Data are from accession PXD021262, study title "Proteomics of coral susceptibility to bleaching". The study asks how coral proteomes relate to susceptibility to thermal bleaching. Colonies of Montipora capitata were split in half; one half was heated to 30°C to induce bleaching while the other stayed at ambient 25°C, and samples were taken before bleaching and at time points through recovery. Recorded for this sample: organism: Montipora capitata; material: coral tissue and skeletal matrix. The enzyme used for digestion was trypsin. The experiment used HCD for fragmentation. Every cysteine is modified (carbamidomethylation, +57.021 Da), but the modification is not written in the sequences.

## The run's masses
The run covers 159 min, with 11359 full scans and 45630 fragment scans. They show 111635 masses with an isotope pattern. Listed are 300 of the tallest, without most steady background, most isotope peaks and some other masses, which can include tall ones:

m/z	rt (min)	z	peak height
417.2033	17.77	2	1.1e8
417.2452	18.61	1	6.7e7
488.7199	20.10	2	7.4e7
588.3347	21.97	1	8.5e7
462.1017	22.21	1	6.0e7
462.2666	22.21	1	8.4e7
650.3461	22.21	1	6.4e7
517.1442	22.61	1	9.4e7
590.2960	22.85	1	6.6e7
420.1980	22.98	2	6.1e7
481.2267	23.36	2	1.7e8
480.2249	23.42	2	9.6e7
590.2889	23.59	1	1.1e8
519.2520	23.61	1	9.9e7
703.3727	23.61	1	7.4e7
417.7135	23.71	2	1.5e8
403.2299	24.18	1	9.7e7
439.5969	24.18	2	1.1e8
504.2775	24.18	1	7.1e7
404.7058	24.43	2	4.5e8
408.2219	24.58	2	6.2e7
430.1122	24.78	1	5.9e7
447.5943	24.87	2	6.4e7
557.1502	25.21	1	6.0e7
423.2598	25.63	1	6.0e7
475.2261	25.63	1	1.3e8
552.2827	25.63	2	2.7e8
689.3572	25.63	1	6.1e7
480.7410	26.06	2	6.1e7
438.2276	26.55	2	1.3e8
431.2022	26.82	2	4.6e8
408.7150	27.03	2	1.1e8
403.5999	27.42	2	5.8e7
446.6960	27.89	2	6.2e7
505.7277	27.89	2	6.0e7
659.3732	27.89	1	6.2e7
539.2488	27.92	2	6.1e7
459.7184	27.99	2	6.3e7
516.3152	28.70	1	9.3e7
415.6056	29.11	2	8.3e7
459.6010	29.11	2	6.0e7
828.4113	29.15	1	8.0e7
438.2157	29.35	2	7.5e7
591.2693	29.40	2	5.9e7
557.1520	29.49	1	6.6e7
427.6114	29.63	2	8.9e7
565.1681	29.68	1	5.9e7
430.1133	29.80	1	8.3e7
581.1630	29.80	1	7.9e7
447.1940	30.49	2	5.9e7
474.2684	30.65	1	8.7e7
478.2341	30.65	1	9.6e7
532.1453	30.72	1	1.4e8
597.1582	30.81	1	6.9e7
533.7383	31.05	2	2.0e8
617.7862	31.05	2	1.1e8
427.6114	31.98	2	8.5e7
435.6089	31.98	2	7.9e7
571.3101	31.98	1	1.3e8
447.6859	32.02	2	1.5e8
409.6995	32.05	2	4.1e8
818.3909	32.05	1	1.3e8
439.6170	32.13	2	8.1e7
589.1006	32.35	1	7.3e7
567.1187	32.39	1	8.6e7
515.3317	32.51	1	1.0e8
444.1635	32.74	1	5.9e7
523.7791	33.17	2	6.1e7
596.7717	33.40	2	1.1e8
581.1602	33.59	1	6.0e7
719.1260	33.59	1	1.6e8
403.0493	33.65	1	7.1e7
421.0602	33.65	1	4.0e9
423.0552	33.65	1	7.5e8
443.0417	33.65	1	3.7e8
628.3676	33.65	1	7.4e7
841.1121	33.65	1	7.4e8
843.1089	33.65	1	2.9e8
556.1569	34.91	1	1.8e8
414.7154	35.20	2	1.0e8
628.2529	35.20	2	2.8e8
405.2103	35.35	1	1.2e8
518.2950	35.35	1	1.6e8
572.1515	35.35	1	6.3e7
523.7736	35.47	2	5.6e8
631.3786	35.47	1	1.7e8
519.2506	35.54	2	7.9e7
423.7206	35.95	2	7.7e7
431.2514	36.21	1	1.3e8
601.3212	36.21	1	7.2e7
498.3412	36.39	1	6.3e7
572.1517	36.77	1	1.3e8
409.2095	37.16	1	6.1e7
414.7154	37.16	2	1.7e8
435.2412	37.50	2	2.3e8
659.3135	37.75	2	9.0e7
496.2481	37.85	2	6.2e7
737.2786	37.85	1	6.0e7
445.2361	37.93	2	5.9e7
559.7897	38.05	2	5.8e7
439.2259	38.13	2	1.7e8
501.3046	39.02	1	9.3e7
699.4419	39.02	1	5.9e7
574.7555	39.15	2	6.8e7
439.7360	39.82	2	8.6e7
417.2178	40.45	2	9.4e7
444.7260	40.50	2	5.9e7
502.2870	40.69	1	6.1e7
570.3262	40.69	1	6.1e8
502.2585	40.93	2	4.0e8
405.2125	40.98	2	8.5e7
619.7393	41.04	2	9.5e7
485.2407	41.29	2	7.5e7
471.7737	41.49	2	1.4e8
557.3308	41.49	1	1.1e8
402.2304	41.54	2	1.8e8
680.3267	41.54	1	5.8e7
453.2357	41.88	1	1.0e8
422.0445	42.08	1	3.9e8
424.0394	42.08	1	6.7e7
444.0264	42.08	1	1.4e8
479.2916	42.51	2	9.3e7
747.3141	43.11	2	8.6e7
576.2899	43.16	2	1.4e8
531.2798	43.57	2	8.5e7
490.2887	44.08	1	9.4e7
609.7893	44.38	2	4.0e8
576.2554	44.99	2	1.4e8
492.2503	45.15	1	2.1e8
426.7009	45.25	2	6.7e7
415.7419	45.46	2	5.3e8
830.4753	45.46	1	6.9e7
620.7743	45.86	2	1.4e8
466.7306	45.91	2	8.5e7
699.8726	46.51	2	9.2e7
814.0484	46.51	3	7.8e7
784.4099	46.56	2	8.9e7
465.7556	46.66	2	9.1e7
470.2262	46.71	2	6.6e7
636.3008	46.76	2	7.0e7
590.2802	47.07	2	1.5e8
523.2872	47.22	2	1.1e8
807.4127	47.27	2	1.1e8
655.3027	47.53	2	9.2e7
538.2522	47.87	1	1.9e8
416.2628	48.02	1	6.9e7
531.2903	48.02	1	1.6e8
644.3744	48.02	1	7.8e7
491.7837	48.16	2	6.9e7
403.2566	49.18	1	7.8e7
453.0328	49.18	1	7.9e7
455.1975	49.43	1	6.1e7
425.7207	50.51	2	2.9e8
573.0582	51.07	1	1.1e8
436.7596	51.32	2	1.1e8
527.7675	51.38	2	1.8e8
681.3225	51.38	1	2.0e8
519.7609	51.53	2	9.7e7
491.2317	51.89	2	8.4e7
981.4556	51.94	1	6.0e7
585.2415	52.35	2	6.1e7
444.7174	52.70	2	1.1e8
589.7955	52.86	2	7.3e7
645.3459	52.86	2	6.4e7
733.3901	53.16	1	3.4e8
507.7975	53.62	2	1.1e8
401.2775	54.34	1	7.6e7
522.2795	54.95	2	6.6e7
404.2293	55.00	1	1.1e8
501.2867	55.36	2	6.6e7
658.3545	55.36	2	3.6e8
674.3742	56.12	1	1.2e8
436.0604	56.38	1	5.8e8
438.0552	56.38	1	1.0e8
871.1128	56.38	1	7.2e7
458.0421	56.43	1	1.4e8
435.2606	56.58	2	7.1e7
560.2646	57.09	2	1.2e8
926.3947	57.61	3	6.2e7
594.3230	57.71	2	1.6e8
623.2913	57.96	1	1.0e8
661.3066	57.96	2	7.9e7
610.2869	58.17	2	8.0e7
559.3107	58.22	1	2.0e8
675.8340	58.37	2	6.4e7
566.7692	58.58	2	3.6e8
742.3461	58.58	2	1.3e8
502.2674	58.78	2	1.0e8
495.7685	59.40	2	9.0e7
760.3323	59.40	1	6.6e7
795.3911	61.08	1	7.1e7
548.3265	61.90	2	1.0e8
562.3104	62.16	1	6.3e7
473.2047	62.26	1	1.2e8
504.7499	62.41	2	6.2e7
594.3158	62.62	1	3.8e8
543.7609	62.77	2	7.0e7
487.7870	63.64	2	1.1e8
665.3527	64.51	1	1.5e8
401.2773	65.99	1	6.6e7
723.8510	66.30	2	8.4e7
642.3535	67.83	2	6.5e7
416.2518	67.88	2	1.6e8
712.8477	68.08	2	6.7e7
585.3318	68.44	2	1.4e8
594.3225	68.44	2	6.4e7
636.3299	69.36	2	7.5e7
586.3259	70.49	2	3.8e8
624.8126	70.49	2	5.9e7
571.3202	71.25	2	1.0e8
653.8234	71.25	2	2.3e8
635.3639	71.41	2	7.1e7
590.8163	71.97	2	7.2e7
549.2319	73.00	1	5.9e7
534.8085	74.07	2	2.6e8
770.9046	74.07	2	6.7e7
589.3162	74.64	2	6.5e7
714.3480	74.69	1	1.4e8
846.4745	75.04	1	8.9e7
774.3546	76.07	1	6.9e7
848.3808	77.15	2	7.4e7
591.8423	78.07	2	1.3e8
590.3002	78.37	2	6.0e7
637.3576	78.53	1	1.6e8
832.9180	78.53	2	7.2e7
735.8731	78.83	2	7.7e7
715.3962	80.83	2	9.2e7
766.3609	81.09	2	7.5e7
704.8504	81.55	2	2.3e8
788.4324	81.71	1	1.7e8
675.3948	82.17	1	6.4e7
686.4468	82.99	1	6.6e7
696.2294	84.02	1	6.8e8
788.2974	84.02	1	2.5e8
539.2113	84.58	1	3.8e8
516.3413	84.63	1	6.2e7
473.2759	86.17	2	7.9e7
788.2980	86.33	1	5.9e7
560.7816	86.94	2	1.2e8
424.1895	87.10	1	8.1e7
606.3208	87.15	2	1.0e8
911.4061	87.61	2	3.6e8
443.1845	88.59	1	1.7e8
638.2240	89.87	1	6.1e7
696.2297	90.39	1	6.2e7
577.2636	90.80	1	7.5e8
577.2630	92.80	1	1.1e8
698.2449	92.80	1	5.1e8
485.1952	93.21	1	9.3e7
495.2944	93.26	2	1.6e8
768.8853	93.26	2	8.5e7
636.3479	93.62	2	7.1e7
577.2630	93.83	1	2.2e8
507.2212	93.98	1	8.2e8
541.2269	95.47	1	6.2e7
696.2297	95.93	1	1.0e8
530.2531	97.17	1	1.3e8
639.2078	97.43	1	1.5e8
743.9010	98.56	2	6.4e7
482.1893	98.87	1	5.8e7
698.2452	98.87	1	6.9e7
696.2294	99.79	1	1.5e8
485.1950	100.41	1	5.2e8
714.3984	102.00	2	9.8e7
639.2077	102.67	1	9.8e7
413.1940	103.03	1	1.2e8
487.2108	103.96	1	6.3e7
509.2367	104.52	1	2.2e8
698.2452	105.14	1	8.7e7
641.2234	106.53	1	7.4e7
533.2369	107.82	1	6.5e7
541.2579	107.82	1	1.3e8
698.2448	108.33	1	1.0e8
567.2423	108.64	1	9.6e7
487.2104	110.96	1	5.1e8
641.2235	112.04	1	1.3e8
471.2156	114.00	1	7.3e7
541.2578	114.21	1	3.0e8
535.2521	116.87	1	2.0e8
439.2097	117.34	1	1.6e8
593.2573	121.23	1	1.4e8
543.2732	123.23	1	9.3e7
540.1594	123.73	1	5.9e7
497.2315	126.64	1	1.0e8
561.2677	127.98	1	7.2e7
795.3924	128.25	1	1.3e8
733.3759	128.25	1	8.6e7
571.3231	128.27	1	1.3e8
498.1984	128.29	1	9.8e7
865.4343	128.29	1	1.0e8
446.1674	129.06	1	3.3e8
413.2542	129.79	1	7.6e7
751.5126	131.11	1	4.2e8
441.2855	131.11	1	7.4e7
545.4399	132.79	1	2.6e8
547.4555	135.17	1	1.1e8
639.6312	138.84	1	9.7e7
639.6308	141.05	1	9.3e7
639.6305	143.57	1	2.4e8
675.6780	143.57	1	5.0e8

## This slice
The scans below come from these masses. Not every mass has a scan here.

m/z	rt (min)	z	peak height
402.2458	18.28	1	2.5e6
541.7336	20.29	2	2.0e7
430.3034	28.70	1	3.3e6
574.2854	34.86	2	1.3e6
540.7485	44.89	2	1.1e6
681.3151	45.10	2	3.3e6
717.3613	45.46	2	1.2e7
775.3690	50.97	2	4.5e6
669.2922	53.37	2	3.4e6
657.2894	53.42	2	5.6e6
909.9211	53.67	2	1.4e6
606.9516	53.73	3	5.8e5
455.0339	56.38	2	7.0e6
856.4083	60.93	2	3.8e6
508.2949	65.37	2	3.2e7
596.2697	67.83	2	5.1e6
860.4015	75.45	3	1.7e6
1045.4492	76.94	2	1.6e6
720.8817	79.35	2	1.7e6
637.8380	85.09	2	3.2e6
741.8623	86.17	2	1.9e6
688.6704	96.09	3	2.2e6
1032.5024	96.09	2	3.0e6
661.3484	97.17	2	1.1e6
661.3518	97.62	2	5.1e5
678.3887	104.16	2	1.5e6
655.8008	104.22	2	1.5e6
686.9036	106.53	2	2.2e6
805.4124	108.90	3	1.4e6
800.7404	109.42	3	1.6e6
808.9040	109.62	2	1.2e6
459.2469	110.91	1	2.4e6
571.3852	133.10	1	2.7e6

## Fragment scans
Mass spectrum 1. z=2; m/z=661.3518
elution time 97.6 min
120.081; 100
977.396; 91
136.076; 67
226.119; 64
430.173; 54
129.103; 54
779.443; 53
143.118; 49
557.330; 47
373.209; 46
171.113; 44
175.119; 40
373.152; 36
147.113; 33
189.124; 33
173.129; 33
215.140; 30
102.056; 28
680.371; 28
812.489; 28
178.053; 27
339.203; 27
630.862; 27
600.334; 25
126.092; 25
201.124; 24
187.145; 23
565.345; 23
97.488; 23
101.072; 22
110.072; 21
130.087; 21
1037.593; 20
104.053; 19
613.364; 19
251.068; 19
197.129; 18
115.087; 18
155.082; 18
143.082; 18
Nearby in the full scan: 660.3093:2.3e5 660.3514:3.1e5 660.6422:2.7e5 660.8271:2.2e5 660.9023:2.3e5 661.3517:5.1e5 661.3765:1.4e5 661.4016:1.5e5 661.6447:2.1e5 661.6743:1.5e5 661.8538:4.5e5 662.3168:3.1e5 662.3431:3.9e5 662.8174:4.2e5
Proposed sequence: [-17.0265]-QFNGIVDVYRK
Match probability: 0.99
Peak labels: 101.072 (Imm-Q), 120.081 (Imm-F), 129.103 (y1-H2O), 130.087 (y1-NH3), 136.076 (Imm-Y), 147.113 (y1), 373.152 (b3), 430.173 (b4), 565.345 (y4), 680.371 (y5), 779.443 (y6)

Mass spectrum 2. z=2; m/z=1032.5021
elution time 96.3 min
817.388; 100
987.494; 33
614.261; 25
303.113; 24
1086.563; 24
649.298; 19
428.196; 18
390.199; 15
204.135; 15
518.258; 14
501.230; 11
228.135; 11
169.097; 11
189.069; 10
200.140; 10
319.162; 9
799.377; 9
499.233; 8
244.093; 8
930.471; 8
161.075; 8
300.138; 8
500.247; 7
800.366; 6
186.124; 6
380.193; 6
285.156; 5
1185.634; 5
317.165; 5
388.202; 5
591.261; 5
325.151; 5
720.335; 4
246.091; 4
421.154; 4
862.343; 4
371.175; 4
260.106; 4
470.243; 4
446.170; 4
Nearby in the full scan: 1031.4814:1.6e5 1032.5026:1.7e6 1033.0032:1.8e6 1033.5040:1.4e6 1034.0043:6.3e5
Proposed sequence: GMNLGYDQVVGLPAMQADGK
Match probability: 0.99
Peak labels: 161.075 (a2), 169.097 (internal PA), 186.124 (y2-H2O), 189.069 (b2), 200.140 (internal NL-CO), 204.135 (y2), 228.135 (internal NL), 244.093 (internal DQ), 246.091 (internal MN), 260.106 (internal MQ), 285.156 (internal NLG), 300.138 (internal PAM), 303.113 (b3), 319.162 (y3), 390.199 (y4), 428.196 (internal PAMQ), 446.170 (internal MQAD), 499.233 (internal PAMQA), 500.247 (y5-H2O), 501.230 (y5-NH3), 518.258 (y5), 614.261 (internal PAMQAD), 649.298 (y6), 720.335 (y7), 799.377 (y8-H2O), 800.366 (y8-NH3), 817.388 (y8), 862.343 (b8-NH3), 930.471 (y9), 987.494 (y10), 1086.563 (y11), 1185.634 (y12)

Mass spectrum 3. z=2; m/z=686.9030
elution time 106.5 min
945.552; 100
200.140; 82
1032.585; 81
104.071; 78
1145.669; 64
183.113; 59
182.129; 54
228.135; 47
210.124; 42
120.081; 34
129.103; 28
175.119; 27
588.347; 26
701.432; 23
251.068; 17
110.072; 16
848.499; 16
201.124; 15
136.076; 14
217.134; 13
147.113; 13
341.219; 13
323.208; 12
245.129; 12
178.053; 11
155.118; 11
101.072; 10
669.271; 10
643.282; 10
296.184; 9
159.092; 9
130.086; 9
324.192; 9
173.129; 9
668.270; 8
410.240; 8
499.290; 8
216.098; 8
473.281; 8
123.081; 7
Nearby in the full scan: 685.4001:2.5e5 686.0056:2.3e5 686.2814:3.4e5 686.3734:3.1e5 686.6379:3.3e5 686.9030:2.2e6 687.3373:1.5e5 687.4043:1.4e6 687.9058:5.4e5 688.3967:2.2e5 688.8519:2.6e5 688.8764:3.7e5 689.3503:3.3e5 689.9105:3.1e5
Proposed sequence: QVISPFVSQVIR
Match probability: 0.99
Peak labels: 101.072 (a1), 120.081 (Imm-F), 173.129 (internal IS-CO), 175.119 (y1), 183.113 (internal IS-H2O), 200.140 (a2), 201.124 (internal IS), 210.124 (b2-H2O), 216.098 (internal SQ), 217.134 (internal PF-CO), 228.135 (b2), 245.129 (internal PF), 323.208 (b3-H2O), 324.192 (b3-NH3), 341.219 (b3), 410.240 (b4-H2O), 473.281 (y8 2+), 701.432 (y6), 848.499 (y7), 945.552 (y8), 1032.585 (y9), 1145.669 (y10)

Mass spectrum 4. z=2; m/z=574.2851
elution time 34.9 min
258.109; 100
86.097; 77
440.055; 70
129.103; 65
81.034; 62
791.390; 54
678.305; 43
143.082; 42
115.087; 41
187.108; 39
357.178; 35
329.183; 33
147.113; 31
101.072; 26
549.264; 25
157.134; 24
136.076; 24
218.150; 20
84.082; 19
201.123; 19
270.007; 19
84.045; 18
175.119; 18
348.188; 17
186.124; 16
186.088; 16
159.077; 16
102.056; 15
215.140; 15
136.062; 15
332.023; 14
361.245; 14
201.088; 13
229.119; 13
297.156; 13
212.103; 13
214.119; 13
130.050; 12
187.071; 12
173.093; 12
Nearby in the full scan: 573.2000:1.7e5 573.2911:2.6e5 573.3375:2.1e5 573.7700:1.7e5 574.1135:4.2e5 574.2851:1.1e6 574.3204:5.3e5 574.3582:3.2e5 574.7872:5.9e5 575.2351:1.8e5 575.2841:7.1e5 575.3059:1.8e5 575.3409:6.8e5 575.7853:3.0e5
Proposed sequence: AGEVIESNGGSK
Match probability: 0.99
Peak labels: 84.045 (Imm-E-H2O), 84.082 (Imm-K-NH3), 86.097 (Imm-L/I), 101.072 (a2), 102.056 (Imm-E), 129.103 (y1-H2O), 147.113 (y1), 258.109 (b3), 329.183 (a4), 348.188 (y4), 357.178 (b4), 549.264 (y6), 678.305 (y7), 791.390 (y8)

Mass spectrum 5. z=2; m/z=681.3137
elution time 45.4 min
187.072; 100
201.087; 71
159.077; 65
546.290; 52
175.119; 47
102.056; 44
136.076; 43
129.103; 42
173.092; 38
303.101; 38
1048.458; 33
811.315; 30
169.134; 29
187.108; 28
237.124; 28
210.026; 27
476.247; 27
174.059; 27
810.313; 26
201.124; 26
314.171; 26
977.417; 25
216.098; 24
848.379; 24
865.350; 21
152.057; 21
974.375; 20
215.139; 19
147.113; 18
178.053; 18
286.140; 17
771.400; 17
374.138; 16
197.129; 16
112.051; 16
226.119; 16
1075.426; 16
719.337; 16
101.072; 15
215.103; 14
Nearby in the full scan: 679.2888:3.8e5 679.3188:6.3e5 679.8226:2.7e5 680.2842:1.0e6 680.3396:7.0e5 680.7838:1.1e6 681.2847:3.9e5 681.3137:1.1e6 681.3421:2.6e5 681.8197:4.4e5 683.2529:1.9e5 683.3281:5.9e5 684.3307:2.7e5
Proposed sequence: AELAEEQDSVDR
Match probability: 0.99
Peak labels: 101.072 (Imm-Q), 102.056 (Imm-E), 173.092 (a2), 175.119 (y1), 201.087 (b2), 314.171 (b3), 476.247 (y4), 719.337 (y6), 848.379 (y7), 977.417 (y8), 1048.458 (y9)

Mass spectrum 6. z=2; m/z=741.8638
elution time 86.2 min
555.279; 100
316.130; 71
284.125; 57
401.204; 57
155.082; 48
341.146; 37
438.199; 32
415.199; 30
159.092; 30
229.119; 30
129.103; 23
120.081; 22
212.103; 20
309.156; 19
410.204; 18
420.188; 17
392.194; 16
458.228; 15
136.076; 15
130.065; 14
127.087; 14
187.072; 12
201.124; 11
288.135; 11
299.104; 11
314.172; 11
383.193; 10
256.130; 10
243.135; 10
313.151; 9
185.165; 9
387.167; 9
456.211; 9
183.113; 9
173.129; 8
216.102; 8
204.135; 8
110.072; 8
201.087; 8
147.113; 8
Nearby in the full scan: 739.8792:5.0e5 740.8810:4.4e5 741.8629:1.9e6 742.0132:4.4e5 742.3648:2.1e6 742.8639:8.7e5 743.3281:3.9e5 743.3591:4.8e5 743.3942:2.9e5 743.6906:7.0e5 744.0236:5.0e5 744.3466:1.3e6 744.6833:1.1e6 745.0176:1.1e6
Proposed sequence: WEVIEAAEPGPGEV
Match probability: 0.90
Peak labels: 127.087 (internal PG-CO), 155.082 (internal PG), 159.092 (Imm-W), 187.072 (internal GE), 201.087 (internal EA), 212.103 (internal GPG), 229.119 (y2-H2O), 243.135 (internal IE), 284.125 (internal EPG), 288.135 (a2), 309.156 (internal PGPG), 314.172 (internal IEA), 316.130 (b2), 341.146 (internal GPGE), 383.193 (y4-H2O), 401.204 (y4), 415.199 (b3), 438.199 (internal PGPGE), 458.228 (y5), 555.279 (y6)

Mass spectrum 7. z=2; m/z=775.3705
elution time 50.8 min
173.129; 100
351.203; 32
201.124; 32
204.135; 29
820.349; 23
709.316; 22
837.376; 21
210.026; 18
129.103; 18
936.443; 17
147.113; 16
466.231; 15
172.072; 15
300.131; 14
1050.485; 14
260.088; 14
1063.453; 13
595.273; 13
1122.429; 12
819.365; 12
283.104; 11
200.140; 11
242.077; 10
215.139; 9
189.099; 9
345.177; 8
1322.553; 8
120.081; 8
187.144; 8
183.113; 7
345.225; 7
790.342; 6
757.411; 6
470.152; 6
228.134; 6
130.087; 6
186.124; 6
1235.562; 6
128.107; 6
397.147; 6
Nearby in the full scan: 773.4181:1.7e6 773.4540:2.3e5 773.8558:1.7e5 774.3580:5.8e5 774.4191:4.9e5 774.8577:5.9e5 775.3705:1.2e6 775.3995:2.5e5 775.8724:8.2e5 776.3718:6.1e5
Proposed sequence: SINGQNVQNEDFGK
Match probability: 0.99
Peak labels: 120.081 (Imm-F), 129.103 (y1-H2O), 130.087 (y1-NH3), 147.113 (y1), 172.072 (internal NG), 173.129 (a2), 183.113 (b2-H2O), 186.124 (y2-H2O), 200.140 (internal IN-CO), 201.124 (b2), 204.135 (y2), 228.134 (internal IN), 300.131 (internal NGQ), 351.203 (y3), 466.231 (y4), 595.273 (y5), 709.316 (y6), 819.365 (y7-H2O), 820.349 (y7-NH3), 837.376 (y7), 936.443 (y8), 1050.485 (y9), 1235.562 (y11)

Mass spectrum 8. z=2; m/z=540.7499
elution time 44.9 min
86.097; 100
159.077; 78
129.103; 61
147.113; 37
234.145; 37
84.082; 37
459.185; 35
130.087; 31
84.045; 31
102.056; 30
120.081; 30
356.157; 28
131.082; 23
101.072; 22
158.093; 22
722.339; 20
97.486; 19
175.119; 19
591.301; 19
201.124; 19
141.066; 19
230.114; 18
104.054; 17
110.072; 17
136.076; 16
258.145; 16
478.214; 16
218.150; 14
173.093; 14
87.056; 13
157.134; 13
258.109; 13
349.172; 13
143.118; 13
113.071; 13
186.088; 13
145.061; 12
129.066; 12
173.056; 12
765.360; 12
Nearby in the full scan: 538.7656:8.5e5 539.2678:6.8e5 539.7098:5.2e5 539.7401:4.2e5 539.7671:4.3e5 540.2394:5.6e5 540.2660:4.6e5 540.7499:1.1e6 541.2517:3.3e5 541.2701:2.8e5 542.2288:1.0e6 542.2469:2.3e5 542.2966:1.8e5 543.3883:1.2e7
Proposed sequence: TGAEMIEDSK
Match probability: 0.99
Peak labels: 84.045 (Imm-E-H2O), 84.082 (Imm-K-NH3), 86.097 (Imm-L/I), 101.072 (internal GA-CO), 102.056 (Imm-E), 104.054 (Imm-M), 129.066 (internal GA), 129.103 (y1-H2O), 130.087 (y1-NH3), 131.082 (a2), 141.066 (b2-H2O), 147.113 (y1), 159.077 (b2), 230.114 (b3), 234.145 (y2), 258.109 (internal GAE), 349.172 (y3), 478.214 (y4), 591.301 (y5), 722.339 (y6)

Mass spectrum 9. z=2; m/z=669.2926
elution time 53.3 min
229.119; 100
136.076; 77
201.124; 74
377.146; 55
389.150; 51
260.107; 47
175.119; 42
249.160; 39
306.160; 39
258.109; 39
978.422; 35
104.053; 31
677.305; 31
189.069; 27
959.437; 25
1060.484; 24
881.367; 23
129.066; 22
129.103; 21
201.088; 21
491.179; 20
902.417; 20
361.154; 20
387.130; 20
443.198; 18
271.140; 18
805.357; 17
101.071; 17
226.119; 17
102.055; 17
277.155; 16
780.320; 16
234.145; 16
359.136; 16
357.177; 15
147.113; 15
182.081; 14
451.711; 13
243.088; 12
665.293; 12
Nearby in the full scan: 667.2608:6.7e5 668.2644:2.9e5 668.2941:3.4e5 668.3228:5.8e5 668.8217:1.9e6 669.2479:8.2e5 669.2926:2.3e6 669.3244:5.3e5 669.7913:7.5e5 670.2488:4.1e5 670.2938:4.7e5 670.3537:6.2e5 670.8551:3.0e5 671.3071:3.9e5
Proposed sequence: VEMPTDMNGESK
Match probability: 0.98
Peak labels: 102.055 (Imm-E), 104.053 (Imm-M), 129.103 (y1-H2O), 147.113 (y1), 201.124 (a2), 229.119 (b2), 234.145 (y2), 665.293 (y6), 780.320 (y7), 881.367 (y8), 978.422 (y9)

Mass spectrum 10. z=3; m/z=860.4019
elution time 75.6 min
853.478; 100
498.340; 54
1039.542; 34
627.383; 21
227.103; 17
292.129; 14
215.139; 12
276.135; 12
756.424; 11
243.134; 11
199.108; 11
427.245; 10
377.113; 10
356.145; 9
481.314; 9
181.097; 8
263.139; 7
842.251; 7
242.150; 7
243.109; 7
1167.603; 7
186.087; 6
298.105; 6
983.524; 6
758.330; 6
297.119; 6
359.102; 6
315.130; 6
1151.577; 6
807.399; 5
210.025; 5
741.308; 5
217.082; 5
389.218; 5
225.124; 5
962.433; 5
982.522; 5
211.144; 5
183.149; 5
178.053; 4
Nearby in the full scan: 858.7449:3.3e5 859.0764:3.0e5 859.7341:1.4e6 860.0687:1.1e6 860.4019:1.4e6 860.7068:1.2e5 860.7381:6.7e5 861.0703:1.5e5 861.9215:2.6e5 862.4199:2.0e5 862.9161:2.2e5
Proposed sequence: LESDSNNLCSEYQGEPEEPIIR
Match probability: 0.90
Peak labels: 183.149 (internal PI-CO), 186.087 (internal QG), 199.108 (internal EP-CO), 211.144 (internal PI), 215.139 (a2), 217.082 (internal ES), 225.124 (b2-H2O), 227.103 (internal EP), 243.134 (b2), 292.129 (internal YQ), 297.119 (internal QGE-H2O), 315.130 (internal QGE), 356.145 (internal EPE), 359.102 (internal CSE-H2O), 377.113 (internal CSE), 427.245 (y7 2+), 481.314 (y4-NH3), 498.340 (y4), 627.383 (y5), 756.424 (y6), 853.478 (y7), 982.522 (y8), 1039.542 (y9), 1167.603 (y10)

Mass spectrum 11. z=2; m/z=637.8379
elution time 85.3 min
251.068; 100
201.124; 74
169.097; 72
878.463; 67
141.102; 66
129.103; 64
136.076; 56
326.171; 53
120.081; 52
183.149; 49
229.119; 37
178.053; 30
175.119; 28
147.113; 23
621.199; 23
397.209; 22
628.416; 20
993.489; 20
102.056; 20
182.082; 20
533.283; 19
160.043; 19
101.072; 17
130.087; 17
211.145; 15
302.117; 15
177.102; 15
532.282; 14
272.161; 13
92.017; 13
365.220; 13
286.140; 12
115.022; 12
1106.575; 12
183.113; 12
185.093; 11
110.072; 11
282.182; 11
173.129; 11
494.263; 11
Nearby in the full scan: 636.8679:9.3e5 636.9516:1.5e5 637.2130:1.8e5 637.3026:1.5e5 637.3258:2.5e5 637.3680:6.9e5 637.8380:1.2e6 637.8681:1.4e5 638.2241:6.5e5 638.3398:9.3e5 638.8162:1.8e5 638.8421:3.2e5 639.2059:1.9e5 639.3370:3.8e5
Proposed sequence: EDSSN[+0.9840]IVQLIR
Match probability: 0.20
Other candidates: LPAPDHQQGRR (0.20)
Peak labels, assuming the first: 101.072 (Imm-Q), 102.056 (a1), 175.119 (y1), 628.416 (y5)

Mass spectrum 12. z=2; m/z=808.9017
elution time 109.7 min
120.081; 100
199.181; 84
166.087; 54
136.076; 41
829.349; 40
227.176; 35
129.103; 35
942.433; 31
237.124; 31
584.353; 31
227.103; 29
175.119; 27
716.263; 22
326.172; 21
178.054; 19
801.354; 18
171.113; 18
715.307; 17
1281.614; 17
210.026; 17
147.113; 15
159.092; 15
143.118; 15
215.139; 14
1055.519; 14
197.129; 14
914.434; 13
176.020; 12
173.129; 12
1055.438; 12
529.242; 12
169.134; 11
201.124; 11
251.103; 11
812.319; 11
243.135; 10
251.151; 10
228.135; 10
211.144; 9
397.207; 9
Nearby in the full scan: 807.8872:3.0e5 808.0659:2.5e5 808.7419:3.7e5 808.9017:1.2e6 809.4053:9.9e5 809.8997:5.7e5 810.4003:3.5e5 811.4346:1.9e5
Proposed sequence: ILNGEYDHLPEVAF
Match probability: 0.85
Peak labels: 120.081 (Imm-F), 136.076 (Imm-Y), 143.118 (internal VA-CO), 166.087 (y1), 171.113 (internal VA), 199.181 (a2), 211.144 (internal LP), 227.103 (internal PE), 227.176 (b2), 228.135 (internal LN), 237.124 (y2), 251.151 (internal HL), 326.172 (internal PEV), 397.207 (internal PEVA), 529.242 (internal YDHL), 914.434 (a8), 942.433 (b8), 1055.519 (b9), 1281.614 (b11)

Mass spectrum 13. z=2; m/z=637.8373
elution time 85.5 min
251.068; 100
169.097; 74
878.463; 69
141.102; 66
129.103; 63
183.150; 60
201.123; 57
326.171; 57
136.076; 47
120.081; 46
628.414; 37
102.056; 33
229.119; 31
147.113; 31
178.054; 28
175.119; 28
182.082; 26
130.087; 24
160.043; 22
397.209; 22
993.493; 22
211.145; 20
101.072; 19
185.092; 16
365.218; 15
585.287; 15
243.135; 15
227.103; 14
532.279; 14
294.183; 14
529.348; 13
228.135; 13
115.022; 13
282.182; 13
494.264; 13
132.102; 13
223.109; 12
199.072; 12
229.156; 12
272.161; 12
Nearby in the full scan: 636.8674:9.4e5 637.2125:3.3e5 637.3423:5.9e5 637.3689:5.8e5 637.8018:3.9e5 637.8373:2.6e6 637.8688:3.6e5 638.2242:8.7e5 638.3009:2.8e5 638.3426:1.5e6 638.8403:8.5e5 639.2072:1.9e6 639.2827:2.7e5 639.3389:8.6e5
Proposed sequence: EDSSN[+0.9840]IVQLIR
Match probability: 0.40
Peak labels: 101.072 (Imm-Q), 102.056 (a1), 175.119 (y1), 529.348 (y4), 628.414 (y5)

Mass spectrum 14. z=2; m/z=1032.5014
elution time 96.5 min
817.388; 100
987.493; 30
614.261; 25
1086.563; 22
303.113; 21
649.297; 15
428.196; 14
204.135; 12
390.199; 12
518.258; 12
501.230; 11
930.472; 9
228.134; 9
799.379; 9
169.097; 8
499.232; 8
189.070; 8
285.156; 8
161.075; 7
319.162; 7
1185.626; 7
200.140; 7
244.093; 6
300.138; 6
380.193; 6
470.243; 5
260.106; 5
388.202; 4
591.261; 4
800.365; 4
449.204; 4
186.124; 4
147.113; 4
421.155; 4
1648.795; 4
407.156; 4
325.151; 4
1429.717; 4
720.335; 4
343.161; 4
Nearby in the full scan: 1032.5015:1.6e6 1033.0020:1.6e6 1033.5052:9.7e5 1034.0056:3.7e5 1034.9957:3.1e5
Same precursor as scan 2 and at about the same time. The peaks in common include scan 2's y5, y6, y7, y8, y9, y10, y11 and y12.
Proposed sequence: GMNLGYDQVVGLPAMQADGK
Match probability: 0.99
Peak labels: 147.113 (y1), 161.075 (a2), 169.097 (internal PA), 186.124 (y2-H2O), 189.070 (b2), 200.140 (internal NL-CO), 204.135 (y2), 228.134 (internal NL), 244.093 (internal DQ), 260.106 (internal MQ), 285.156 (internal NLG), 300.138 (internal PAM), 303.113 (b3), 319.162 (y3), 343.161 (internal DQV), 390.199 (y4), 407.156 (internal YDQ), 428.196 (internal PAMQ), 449.204 (internal LGYD), 499.232 (internal PAMQA), 501.230 (y5-NH3), 518.258 (y5), 614.261 (internal PAMQAD), 649.297 (y6), 720.335 (y7), 799.379 (y8-H2O), 800.365 (y8-NH3), 817.388 (y8), 930.472 (y9), 987.493 (y10), 1086.563 (y11), 1185.626 (y12), 1648.795 (y16)

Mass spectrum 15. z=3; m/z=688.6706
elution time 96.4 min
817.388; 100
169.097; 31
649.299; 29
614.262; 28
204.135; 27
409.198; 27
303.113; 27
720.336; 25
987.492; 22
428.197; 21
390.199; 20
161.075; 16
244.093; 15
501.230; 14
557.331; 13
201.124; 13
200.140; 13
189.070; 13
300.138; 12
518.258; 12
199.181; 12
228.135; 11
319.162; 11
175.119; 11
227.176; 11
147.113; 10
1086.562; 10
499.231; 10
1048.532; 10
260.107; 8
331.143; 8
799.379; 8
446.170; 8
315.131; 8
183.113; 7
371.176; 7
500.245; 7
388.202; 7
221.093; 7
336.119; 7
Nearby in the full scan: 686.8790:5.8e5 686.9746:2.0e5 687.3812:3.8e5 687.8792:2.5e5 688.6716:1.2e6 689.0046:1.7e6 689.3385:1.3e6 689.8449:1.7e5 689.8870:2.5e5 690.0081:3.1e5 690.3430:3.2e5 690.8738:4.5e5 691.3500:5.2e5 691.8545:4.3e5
The same neutral mass as scan 2, at another charge and at about the same time. Shared peaks include scan 2's y3, y4, y5, y6, y7, y8, y10 and y11.
Proposed sequence: GMNLGYDQVVGLPAMQADGK
Match probability: 0.99
Peak labels: 147.113 (y1), 161.075 (a2), 169.097 (internal PA), 189.070 (b2), 200.140 (internal NL-CO), 204.135 (y2), 221.093 (internal GY), 228.135 (internal NL), 244.093 (internal DQ), 260.107 (internal MQ), 300.138 (internal PAM), 303.113 (b3), 315.131 (internal QAD), 319.162 (y3), 331.143 (internal AMQ), 336.119 (internal GYD), 390.199 (y4), 409.198 (y8 2+), 428.197 (internal PAMQ), 446.170 (internal MQAD), 499.231 (internal PAMQA), 500.245 (y5-H2O), 501.230 (y5-NH3), 518.258 (y5), 614.262 (internal PAMQAD), 649.299 (y6), 720.336 (y7), 799.379 (y8-H2O), 817.388 (y8), 987.492 (y10), 1086.562 (y11)

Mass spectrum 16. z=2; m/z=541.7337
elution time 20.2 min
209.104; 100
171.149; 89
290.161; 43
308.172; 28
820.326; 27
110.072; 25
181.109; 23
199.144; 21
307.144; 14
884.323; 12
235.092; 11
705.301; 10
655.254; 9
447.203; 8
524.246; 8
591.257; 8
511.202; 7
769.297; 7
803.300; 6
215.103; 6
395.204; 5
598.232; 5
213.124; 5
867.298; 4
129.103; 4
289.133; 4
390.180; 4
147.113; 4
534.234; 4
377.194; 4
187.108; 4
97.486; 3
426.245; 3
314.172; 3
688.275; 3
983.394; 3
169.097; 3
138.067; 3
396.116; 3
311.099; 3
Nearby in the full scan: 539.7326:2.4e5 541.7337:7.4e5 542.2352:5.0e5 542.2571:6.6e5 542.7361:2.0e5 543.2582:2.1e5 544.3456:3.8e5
Proposed sequence: VVDNGSGM[+15.9949]CK
Match probability: 0.99
Peak labels: 129.103 (y1-H2O), 147.113 (y1), 171.149 (a2), 199.144 (b2), 289.133 (y2-H2O), 307.144 (y2), 314.172 (b3), 390.180 (y3-CH4SO), 447.203 (y4-CH4SO), 511.202 (y4), 534.234 (y5-CH4SO), 591.257 (y6-CH4SO), 598.232 (y5), 655.254 (y6), 705.301 (y7-CH4SO), 769.297 (y7), 820.326 (y8-CH4SO), 867.298 (y8-NH3), 884.323 (y8), 983.394 (y9)

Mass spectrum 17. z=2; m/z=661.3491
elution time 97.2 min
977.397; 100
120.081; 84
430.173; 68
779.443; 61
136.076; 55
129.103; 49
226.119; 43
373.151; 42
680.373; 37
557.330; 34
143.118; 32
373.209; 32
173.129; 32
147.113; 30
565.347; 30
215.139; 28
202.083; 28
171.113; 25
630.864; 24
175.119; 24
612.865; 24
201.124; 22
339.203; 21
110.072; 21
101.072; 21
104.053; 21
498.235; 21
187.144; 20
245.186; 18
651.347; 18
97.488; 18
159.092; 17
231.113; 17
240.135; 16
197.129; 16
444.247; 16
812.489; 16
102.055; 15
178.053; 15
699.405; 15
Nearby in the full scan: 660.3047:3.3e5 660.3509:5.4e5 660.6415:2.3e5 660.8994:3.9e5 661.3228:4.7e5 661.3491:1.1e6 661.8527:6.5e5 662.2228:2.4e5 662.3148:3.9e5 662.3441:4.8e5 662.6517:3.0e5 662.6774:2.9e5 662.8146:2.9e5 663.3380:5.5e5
The same precursor as scan 1 and at about the same time. The peaks in common include that scan's b3, b4, y1, y4, y5 and y6.
Proposed sequence: [-17.0265]-QFNGIVDVYRK
Match probability: 0.99
Peak labels: 101.072 (Imm-Q), 120.081 (Imm-F), 129.103 (y1-H2O), 136.076 (Imm-Y), 147.113 (y1), 231.113 (a2), 373.151 (b3), 430.173 (b4), 565.347 (y4), 680.373 (y5), 779.443 (y6)

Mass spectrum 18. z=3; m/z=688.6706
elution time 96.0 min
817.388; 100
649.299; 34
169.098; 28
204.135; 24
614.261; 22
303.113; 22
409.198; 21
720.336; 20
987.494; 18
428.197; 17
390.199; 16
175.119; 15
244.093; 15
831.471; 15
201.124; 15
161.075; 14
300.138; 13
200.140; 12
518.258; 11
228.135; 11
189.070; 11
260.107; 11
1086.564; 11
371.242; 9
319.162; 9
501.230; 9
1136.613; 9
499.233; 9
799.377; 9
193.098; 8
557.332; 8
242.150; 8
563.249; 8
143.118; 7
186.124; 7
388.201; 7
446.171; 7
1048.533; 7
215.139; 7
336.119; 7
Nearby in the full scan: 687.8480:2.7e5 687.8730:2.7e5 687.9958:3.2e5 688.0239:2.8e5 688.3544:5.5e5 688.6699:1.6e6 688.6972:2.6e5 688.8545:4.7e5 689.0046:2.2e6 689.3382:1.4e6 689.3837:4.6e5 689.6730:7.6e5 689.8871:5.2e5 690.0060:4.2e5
The same precursor as scan 15 and at about the same time. Recurring here: scan 15's y4, y5, y6, y7, y8, y8 2+, y10 and y11.
Proposed sequence: GMNLGYDQVVGLPAMQADGK
Match probability: 0.99
Peak labels: 161.075 (a2), 169.098 (internal PA), 186.124 (y2-H2O), 189.070 (b2), 200.140 (internal NL-CO), 204.135 (y2), 228.135 (internal NL), 244.093 (internal DQ), 260.107 (internal MQ), 300.138 (internal PAM), 303.113 (b3), 319.162 (y3), 336.119 (internal GYD), 390.199 (y4), 409.198 (y8 2+), 428.197 (internal PAMQ), 446.171 (internal MQAD), 499.233 (internal PAMQA), 501.230 (y5-NH3), 518.258 (y5), 614.261 (internal PAMQAD), 649.299 (y6), 720.336 (y7), 799.377 (y8-H2O), 817.388 (y8), 987.494 (y10), 1086.564 (y11)

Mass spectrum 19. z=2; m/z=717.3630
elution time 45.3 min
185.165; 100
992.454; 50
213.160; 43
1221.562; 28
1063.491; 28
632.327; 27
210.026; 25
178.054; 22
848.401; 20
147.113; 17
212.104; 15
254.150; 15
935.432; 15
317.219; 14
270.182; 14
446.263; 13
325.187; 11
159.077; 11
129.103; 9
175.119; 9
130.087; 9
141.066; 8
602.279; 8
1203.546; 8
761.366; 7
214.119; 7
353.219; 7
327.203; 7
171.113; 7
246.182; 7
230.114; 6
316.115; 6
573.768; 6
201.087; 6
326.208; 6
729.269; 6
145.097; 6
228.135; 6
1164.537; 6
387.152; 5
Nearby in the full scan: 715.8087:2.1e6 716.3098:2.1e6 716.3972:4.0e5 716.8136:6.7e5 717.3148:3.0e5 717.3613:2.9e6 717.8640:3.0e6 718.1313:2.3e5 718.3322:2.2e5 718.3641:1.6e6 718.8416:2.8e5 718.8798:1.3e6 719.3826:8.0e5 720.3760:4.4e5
Proposed sequence: VIGTAGTSEGEN[+0.9840]AVK
Match probability: 0.95
Peak labels: 129.103 (y1-H2O), 130.087 (y1-NH3), 141.066 (internal GT-H2O), 147.113 (y1), 159.077 (internal GT), 171.113 (internal IG), 185.165 (a2), 212.104 (internal GTA-H2O), 213.160 (b2), 230.114 (internal GTA), 246.182 (y2), 270.182 (b3), 316.115 (internal EGE), 317.219 (y3), 353.219 (b4-H2O), 573.768 (y12-H2O 2+), 602.279 (y13-H2O 2+), 935.432 (y9), 992.454 (y10), 1063.491 (y11), 1164.537 (y12), 1203.546 (y13-H2O), 1221.562 (y13)

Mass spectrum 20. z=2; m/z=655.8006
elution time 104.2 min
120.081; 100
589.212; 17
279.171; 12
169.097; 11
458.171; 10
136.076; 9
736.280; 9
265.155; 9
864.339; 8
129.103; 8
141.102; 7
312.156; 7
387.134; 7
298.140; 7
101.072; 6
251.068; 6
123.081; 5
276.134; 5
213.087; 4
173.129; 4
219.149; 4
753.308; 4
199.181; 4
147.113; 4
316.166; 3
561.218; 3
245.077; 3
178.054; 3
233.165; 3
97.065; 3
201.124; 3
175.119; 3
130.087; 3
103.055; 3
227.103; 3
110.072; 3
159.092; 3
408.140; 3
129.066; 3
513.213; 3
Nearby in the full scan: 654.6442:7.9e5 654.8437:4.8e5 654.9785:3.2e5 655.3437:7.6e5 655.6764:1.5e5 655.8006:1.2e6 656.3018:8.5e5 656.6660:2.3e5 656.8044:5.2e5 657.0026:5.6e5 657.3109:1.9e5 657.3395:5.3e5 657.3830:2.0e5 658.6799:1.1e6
Proposed sequence: CPEAMFQPAFL
Match probability: 0.99
Peak labels: 101.072 (Imm-Q), 120.081 (Imm-F), 141.102 (internal PA-CO), 169.097 (internal PA), 227.103 (internal PE), 276.134 (internal FQ), 279.171 (y2), 298.140 (internal PEA), 316.166 (internal PAF), 387.134 (b3), 458.171 (b4), 561.218 (a5), 589.212 (b5), 736.280 (b6), 864.339 (b7)

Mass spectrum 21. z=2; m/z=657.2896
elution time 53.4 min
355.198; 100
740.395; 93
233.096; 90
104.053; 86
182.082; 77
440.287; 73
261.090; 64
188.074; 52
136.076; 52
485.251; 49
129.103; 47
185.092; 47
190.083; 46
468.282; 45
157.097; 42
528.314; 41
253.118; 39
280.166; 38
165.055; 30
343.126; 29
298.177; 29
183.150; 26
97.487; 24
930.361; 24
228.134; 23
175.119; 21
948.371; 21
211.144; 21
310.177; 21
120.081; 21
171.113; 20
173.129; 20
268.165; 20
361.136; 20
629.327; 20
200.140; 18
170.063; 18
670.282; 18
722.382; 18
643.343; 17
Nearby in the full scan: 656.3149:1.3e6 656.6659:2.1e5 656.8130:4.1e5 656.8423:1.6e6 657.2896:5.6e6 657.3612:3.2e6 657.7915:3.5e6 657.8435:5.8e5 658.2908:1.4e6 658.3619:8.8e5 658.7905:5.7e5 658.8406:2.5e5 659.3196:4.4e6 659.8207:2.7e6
Proposed sequence: MEGDASDKNIAY
Match probability: 0.80
Peak labels: 104.053 (Imm-M), 136.076 (Imm-Y), 182.082 (y1), 233.096 (a2), 253.118 (y2), 261.090 (b2), 930.361 (b9-H2O), 948.371 (b9)

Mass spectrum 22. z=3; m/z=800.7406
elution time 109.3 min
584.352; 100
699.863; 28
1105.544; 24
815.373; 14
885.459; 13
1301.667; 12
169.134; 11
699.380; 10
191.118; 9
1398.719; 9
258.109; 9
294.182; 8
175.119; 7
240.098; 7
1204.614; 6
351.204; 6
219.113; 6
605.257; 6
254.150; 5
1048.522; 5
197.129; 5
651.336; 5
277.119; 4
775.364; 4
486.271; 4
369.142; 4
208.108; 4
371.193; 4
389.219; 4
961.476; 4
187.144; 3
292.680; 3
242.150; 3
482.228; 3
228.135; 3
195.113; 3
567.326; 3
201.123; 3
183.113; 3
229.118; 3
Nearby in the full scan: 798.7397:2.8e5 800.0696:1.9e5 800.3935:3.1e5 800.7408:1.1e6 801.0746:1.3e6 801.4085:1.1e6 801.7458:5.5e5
Proposed sequence: AFEQELGVQPPVGYWDPAGLAR
Match probability: 0.99
Peak labels: 169.134 (internal PV-CO), 175.119 (y1), 191.118 (a2), 195.113 (internal PP), 197.129 (internal PV), 219.113 (b2), 228.135 (internal VQ), 240.098 (internal EQ-H2O), 242.150 (internal AGL), 254.150 (internal PVG), 258.109 (internal EQ), 277.119 (internal FE), 292.680 (y6 2+), 294.182 (internal PPV), 351.204 (internal PPVG), 371.193 (internal QEL), 567.326 (y6-NH3), 584.352 (y6), 605.257 (b5), 651.336 (y12 2+), 699.380 (y7), 699.863 (y13 2+), 775.364 (b7), 885.459 (y8), 1048.522 (y9), 1105.544 (y10), 1204.614 (y11), 1301.667 (y12), 1398.719 (y13)

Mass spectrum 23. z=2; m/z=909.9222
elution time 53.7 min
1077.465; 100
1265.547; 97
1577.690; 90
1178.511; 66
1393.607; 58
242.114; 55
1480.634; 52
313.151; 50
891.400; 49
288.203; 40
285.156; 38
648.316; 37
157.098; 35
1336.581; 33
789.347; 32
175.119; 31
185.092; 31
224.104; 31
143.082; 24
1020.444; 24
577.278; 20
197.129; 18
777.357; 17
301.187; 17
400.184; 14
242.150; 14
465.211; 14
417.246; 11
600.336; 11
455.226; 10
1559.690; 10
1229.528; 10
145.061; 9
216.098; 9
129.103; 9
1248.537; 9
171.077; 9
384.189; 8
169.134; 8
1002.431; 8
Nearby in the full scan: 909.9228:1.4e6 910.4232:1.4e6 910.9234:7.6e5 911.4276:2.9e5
Proposed sequence: AAVPSGASTGENEACELR
Match probability: 0.99
Peak labels: 143.082 (b2), 145.061 (internal SG), 157.098 (internal PS-CO), 169.134 (internal VP-CO), 175.119 (y1), 185.092 (internal PS), 197.129 (internal VP), 216.098 (internal SGA), 224.104 (internal PSG-H2O), 242.114 (internal PSG), 242.150 (b3), 288.203 (y2), 313.151 (internal PSGA), 400.184 (internal PSGAS), 417.246 (y3), 577.278 (y4), 648.316 (y5), 777.357 (y6), 789.347 (y15 2+), 891.400 (y7), 1002.431 (y8-H2O), 1020.444 (y8), 1077.465 (y9), 1178.511 (y10), 1265.547 (y11), 1336.581 (y12), 1393.607 (y13), 1480.634 (y14), 1559.690 (y15-H2O), 1577.690 (y15)

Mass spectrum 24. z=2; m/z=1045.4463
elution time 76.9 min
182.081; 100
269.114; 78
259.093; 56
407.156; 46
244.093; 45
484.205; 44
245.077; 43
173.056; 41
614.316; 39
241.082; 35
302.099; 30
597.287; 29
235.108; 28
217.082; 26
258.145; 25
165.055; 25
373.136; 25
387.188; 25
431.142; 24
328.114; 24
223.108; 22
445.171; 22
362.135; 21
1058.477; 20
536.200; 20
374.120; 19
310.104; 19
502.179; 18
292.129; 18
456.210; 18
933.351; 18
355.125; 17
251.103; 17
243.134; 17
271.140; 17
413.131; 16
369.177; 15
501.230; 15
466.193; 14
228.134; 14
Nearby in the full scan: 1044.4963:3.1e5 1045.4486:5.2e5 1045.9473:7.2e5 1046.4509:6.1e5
Proposed sequence: not identified

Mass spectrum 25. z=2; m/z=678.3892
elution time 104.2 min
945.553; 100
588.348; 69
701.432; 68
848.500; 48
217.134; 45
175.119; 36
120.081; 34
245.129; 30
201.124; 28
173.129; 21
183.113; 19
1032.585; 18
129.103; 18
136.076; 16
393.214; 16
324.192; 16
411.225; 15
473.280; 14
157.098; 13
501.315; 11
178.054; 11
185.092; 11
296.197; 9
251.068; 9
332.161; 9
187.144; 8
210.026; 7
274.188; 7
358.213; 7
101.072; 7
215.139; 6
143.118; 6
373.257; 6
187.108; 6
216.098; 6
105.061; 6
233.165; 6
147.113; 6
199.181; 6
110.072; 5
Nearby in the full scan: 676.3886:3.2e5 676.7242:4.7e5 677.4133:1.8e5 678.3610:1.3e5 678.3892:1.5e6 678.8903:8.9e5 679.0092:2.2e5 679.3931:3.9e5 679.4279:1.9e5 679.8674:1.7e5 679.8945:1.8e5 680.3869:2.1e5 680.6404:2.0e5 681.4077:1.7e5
Relative to scan 3, the neutral mass is about 17.03 Da lighter. The peaks in common include scan 3's y1, y6, y7, y8, y8 2+ and y9. Shifted by that mass: scan 3's b3 to 324.192.
Proposed sequence: [-17.0265]-QVISPFVSQVIR
Match probability: 0.90
Peak labels: 101.072 (Imm-Q), 120.081 (Imm-F), 157.098 (internal SP-CO), 173.129 (internal IS-CO), 175.119 (y1), 183.113 (a2), 185.092 (internal SP), 187.108 (internal VS), 201.124 (internal IS), 216.098 (internal SQ), 217.134 (internal PF-CO), 245.129 (internal PF), 296.197 (a3), 324.192 (b3), 332.161 (internal SPF), 393.214 (b4-H2O), 411.225 (b4), 473.280 (y8 2+), 701.432 (y6), 848.500 (y7), 945.553 (y8), 1032.585 (y9)

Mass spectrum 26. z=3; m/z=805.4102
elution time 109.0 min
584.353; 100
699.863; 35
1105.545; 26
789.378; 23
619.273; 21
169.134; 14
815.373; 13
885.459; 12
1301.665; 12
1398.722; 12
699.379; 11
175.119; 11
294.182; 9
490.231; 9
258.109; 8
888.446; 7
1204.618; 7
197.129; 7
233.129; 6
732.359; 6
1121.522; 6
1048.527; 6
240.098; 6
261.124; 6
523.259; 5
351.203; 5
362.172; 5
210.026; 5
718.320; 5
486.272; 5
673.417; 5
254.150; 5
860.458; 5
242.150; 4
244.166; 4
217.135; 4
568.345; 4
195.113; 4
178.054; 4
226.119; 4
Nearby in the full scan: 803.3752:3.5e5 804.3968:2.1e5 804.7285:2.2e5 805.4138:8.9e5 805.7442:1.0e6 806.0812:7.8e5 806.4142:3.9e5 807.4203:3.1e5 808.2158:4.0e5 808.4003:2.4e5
Relative to scan 22, this peptide measures about 14.01 Da heavier. Shared peaks include that scan's y7, y8, y9, y10, y11, y12, y13 and y13 2+. Moved by the same mass: scan 22's b5 to 619.273, b7 to 789.378.
Proposed sequence: AFE[+14.0157]QELGVQPPVGYWDPAGLAR
Match probability: 0.55
Peak labels: 169.134 (internal PV-CO), 175.119 (y1), 195.113 (internal PP), 197.129 (internal PV), 226.119 (internal QP), 240.098 (internal QE-H2O), 242.150 (internal AGL), 254.150 (internal PVG), 258.109 (internal QE), 294.182 (internal PPV), 351.203 (internal PPVG), 362.172 (b3), 490.231 (b4), 584.353 (y6), 619.273 (b5), 699.379 (y7), 699.863 (y13 2+), 718.320 (internal PVGYWD), 732.359 (b6), 789.378 (b7), 860.458 (a8), 885.459 (y8), 888.446 (b8), 1048.527 (y9), 1105.545 (y10), 1204.618 (y11), 1301.665 (y12), 1398.722 (y13)

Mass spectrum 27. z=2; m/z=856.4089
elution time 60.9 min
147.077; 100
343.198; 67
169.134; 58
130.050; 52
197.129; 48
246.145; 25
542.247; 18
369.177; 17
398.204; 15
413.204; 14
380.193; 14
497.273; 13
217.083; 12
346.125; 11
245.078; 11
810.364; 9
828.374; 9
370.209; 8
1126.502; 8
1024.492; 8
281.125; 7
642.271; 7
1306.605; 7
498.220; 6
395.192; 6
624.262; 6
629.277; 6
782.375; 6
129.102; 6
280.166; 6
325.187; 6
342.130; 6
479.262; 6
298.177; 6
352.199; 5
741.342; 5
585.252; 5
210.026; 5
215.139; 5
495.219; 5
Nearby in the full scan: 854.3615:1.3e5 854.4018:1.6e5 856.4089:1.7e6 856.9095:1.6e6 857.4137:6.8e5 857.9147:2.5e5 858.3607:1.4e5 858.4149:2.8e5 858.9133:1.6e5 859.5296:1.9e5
Proposed sequence: ELVPM[+15.9949]DTQASFQSSR
Match probability: 0.40
Other candidates: KDNLHTVYGVSCYR (0.10)
Different peptides fit this precursor.
Peak labels, assuming the first: 215.139 (a2), 782.375 (y7), 1024.492 (b10-CH4SO), 1126.502 (y10), 1306.605 (y12-CH4SO)

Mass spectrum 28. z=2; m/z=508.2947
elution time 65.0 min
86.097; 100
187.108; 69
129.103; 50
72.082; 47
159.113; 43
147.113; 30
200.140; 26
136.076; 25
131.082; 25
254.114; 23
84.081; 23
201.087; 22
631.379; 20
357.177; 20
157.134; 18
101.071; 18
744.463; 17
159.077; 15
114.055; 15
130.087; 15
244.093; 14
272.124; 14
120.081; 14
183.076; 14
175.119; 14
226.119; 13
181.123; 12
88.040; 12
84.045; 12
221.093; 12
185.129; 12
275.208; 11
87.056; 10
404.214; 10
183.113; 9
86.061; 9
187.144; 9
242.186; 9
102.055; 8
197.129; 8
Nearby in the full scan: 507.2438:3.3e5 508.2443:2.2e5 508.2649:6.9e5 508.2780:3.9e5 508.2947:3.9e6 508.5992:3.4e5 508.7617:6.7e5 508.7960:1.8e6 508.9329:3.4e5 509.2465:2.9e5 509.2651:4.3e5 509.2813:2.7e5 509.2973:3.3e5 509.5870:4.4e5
Proposed sequence: EALDAAGIKK
Match probability: 0.50
Other candidates: SVQLALDAAK (0.05)
Different peptides fit this precursor.
Peak labels, assuming the first: 84.045 (Imm-E-H2O), 84.081 (Imm-K-NH3), 86.097 (Imm-L/I), 88.040 (Imm-D), 102.055 (a1), 129.103 (y1-H2O), 130.087 (y1-NH3), 147.113 (y1), 183.076 (b2-H2O), 201.087 (b2), 275.208 (y2)

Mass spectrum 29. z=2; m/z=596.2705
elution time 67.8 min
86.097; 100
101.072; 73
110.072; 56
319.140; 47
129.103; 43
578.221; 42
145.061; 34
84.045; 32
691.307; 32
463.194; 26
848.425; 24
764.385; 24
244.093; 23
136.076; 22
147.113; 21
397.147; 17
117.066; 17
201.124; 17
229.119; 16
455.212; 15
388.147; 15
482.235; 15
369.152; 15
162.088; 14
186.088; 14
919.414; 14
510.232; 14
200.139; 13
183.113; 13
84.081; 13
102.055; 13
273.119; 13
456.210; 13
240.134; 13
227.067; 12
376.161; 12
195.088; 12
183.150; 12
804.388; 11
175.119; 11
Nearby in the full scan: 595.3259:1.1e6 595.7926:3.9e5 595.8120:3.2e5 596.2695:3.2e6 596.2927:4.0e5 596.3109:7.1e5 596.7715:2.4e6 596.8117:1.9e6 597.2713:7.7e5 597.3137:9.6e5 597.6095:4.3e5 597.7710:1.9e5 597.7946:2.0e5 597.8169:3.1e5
Proposed sequence: SGQDLLDSGHY
Match probability: 0.99
Peak labels: 84.045 (Imm-Q-NH3), 86.097 (Imm-L/I), 101.072 (Imm-Q), 110.072 (Imm-H), 117.066 (a2), 136.076 (Imm-Y), 145.061 (b2), 186.088 (internal GQ), 195.088 (internal GH), 201.124 (internal DL-CO), 229.119 (internal DL), 244.093 (internal QD), 273.119 (b3), 319.140 (y2), 376.161 (y3), 388.147 (b4), 397.147 (internal DSGH), 463.194 (y4), 578.221 (y5), 691.307 (y6), 804.388 (y7), 919.414 (y8)

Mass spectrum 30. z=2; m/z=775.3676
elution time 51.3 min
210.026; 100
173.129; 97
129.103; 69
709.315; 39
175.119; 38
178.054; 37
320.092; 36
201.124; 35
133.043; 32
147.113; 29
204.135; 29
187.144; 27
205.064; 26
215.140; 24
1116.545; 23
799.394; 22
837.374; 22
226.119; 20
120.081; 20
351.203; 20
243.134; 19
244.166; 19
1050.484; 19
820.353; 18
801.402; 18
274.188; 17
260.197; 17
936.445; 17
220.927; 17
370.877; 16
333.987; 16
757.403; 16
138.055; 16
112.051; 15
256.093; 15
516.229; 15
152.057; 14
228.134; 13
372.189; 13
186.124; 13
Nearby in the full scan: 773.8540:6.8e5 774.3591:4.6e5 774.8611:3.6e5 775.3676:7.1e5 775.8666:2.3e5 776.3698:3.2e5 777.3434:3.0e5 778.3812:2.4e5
Same precursor as scan 7 and at about the same time. The peaks in common include that scan's b2, y1, y2, y3, y6, y7, y8 and y9.
Proposed sequence: SINGQNVQNEDFGK
Match probability: 0.99
Peak labels: 120.081 (Imm-F), 129.103 (y1-H2O), 147.113 (y1), 173.129 (a2), 186.124 (y2-H2O), 201.124 (b2), 204.135 (y2), 351.203 (y3), 372.189 (b4), 709.315 (y6), 820.353 (y7-NH3), 837.374 (y7), 936.445 (y8), 1050.484 (y9)

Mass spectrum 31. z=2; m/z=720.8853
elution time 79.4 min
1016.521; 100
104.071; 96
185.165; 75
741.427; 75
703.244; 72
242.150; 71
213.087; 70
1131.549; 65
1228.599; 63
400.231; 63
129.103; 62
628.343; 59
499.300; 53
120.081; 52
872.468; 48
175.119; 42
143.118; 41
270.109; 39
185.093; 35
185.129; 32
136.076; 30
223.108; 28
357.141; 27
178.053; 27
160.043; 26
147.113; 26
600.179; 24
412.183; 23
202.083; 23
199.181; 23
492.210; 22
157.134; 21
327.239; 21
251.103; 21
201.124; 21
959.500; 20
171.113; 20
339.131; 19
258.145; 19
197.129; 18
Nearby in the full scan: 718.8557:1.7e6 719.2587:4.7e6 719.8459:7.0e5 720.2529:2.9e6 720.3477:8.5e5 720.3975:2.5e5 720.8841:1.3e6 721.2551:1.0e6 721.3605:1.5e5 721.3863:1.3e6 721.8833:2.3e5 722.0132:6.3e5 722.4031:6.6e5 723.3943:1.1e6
Proposed sequence: VLPDGSMLEVGPAR
Match probability: 0.99
Peak labels: 175.119 (y1), 185.165 (a2), 270.109 (internal PDG), 357.141 (internal PDGS), 400.231 (y4), 499.300 (y5), 628.343 (y6), 741.427 (y7), 872.468 (y8), 959.500 (y9), 1016.521 (y10), 1131.549 (y11), 1228.599 (y12)

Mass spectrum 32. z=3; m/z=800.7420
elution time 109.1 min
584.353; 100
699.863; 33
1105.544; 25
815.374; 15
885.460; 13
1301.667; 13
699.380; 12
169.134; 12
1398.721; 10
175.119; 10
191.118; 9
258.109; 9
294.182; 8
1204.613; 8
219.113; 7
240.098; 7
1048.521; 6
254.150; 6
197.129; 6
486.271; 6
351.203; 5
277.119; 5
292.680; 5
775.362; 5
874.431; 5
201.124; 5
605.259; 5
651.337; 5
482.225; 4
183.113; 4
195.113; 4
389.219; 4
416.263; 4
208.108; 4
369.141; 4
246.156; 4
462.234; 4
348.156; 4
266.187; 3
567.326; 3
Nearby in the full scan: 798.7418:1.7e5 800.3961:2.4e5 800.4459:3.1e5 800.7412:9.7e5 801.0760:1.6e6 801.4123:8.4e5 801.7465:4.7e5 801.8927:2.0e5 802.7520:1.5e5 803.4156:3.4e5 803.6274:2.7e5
Same precursor as scan 22 and at about the same time. Shared peaks include that scan's y8, y9, y10, y11, y12, y12 2+, y13 and y13 2+.
Proposed sequence: AFEQELGVQPPVGYWDPAGLAR
Match probability: 0.99
Peak labels: 169.134 (internal PV-CO), 175.119 (y1), 191.118 (a2), 195.113 (internal PP), 197.129 (internal PV), 219.113 (b2), 240.098 (internal EQ-H2O), 246.156 (y2), 254.150 (internal PVG), 258.109 (internal EQ), 277.119 (internal FE), 292.680 (y6 2+), 294.182 (internal PPV), 348.156 (b3), 351.203 (internal PPVG), 416.263 (y4), 567.326 (y6-NH3), 584.353 (y6), 605.259 (b5), 651.337 (y12 2+), 699.380 (y7), 699.863 (y13 2+), 775.362 (b7), 874.431 (b8), 885.460 (y8), 1048.521 (y9), 1105.544 (y10), 1204.613 (y11), 1301.667 (y12), 1398.721 (y13)

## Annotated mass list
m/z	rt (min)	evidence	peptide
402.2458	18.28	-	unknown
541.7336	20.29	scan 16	VVDNGSGM[+15.9949]CK
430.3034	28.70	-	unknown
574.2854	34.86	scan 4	AGEVIESNGGSK
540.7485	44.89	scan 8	TGAEMIEDSK
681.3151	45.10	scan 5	AELAEEQDSVDR
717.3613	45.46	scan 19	VIGTAGTSEGEN[+0.9840]AVK
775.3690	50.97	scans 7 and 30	SINGQNVQNEDFGK
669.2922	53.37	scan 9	VEMPTDMNGESK
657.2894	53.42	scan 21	MEGDASDKNIAY (uncertain)
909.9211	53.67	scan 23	AAVPSGASTGENEACELR
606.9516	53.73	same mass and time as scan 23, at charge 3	AAVPSGASTGENEACELR
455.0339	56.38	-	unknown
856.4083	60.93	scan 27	ELVPM[+15.9949]DTQASFQSSR (only a guess)
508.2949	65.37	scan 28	EALDAAGIKK (uncertain)
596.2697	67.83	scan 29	SGQDLLDSGHY
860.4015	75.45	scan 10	LESDSNNLCSEYQGEPEEPIIR
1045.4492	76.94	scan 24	unknown
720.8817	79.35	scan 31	VLPDGSMLEVGPAR
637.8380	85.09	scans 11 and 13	EDSSN[+0.9840]IVQLIR (only a guess)
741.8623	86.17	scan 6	WEVIEAAEPGPGEV
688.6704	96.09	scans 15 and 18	GMNLGYDQVVGLPAMQADGK
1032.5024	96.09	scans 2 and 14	GMNLGYDQVVGLPAMQADGK
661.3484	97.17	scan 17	[-17.0265]-QFNGIVDVYRK
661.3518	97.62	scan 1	[-17.0265]-QFNGIVDVYRK
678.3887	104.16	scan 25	[-17.0265]-QVISPFVSQVIR
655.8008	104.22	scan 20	CPEAMFQPAFL
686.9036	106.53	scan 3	QVISPFVSQVIR
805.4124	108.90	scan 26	AFE[+14.0157]QELGVQPPVGYWDPAGLAR (uncertain)
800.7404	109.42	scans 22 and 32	AFEQELGVQPPVGYWDPAGLAR
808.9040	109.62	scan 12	ILNGEYDHLPEVAF
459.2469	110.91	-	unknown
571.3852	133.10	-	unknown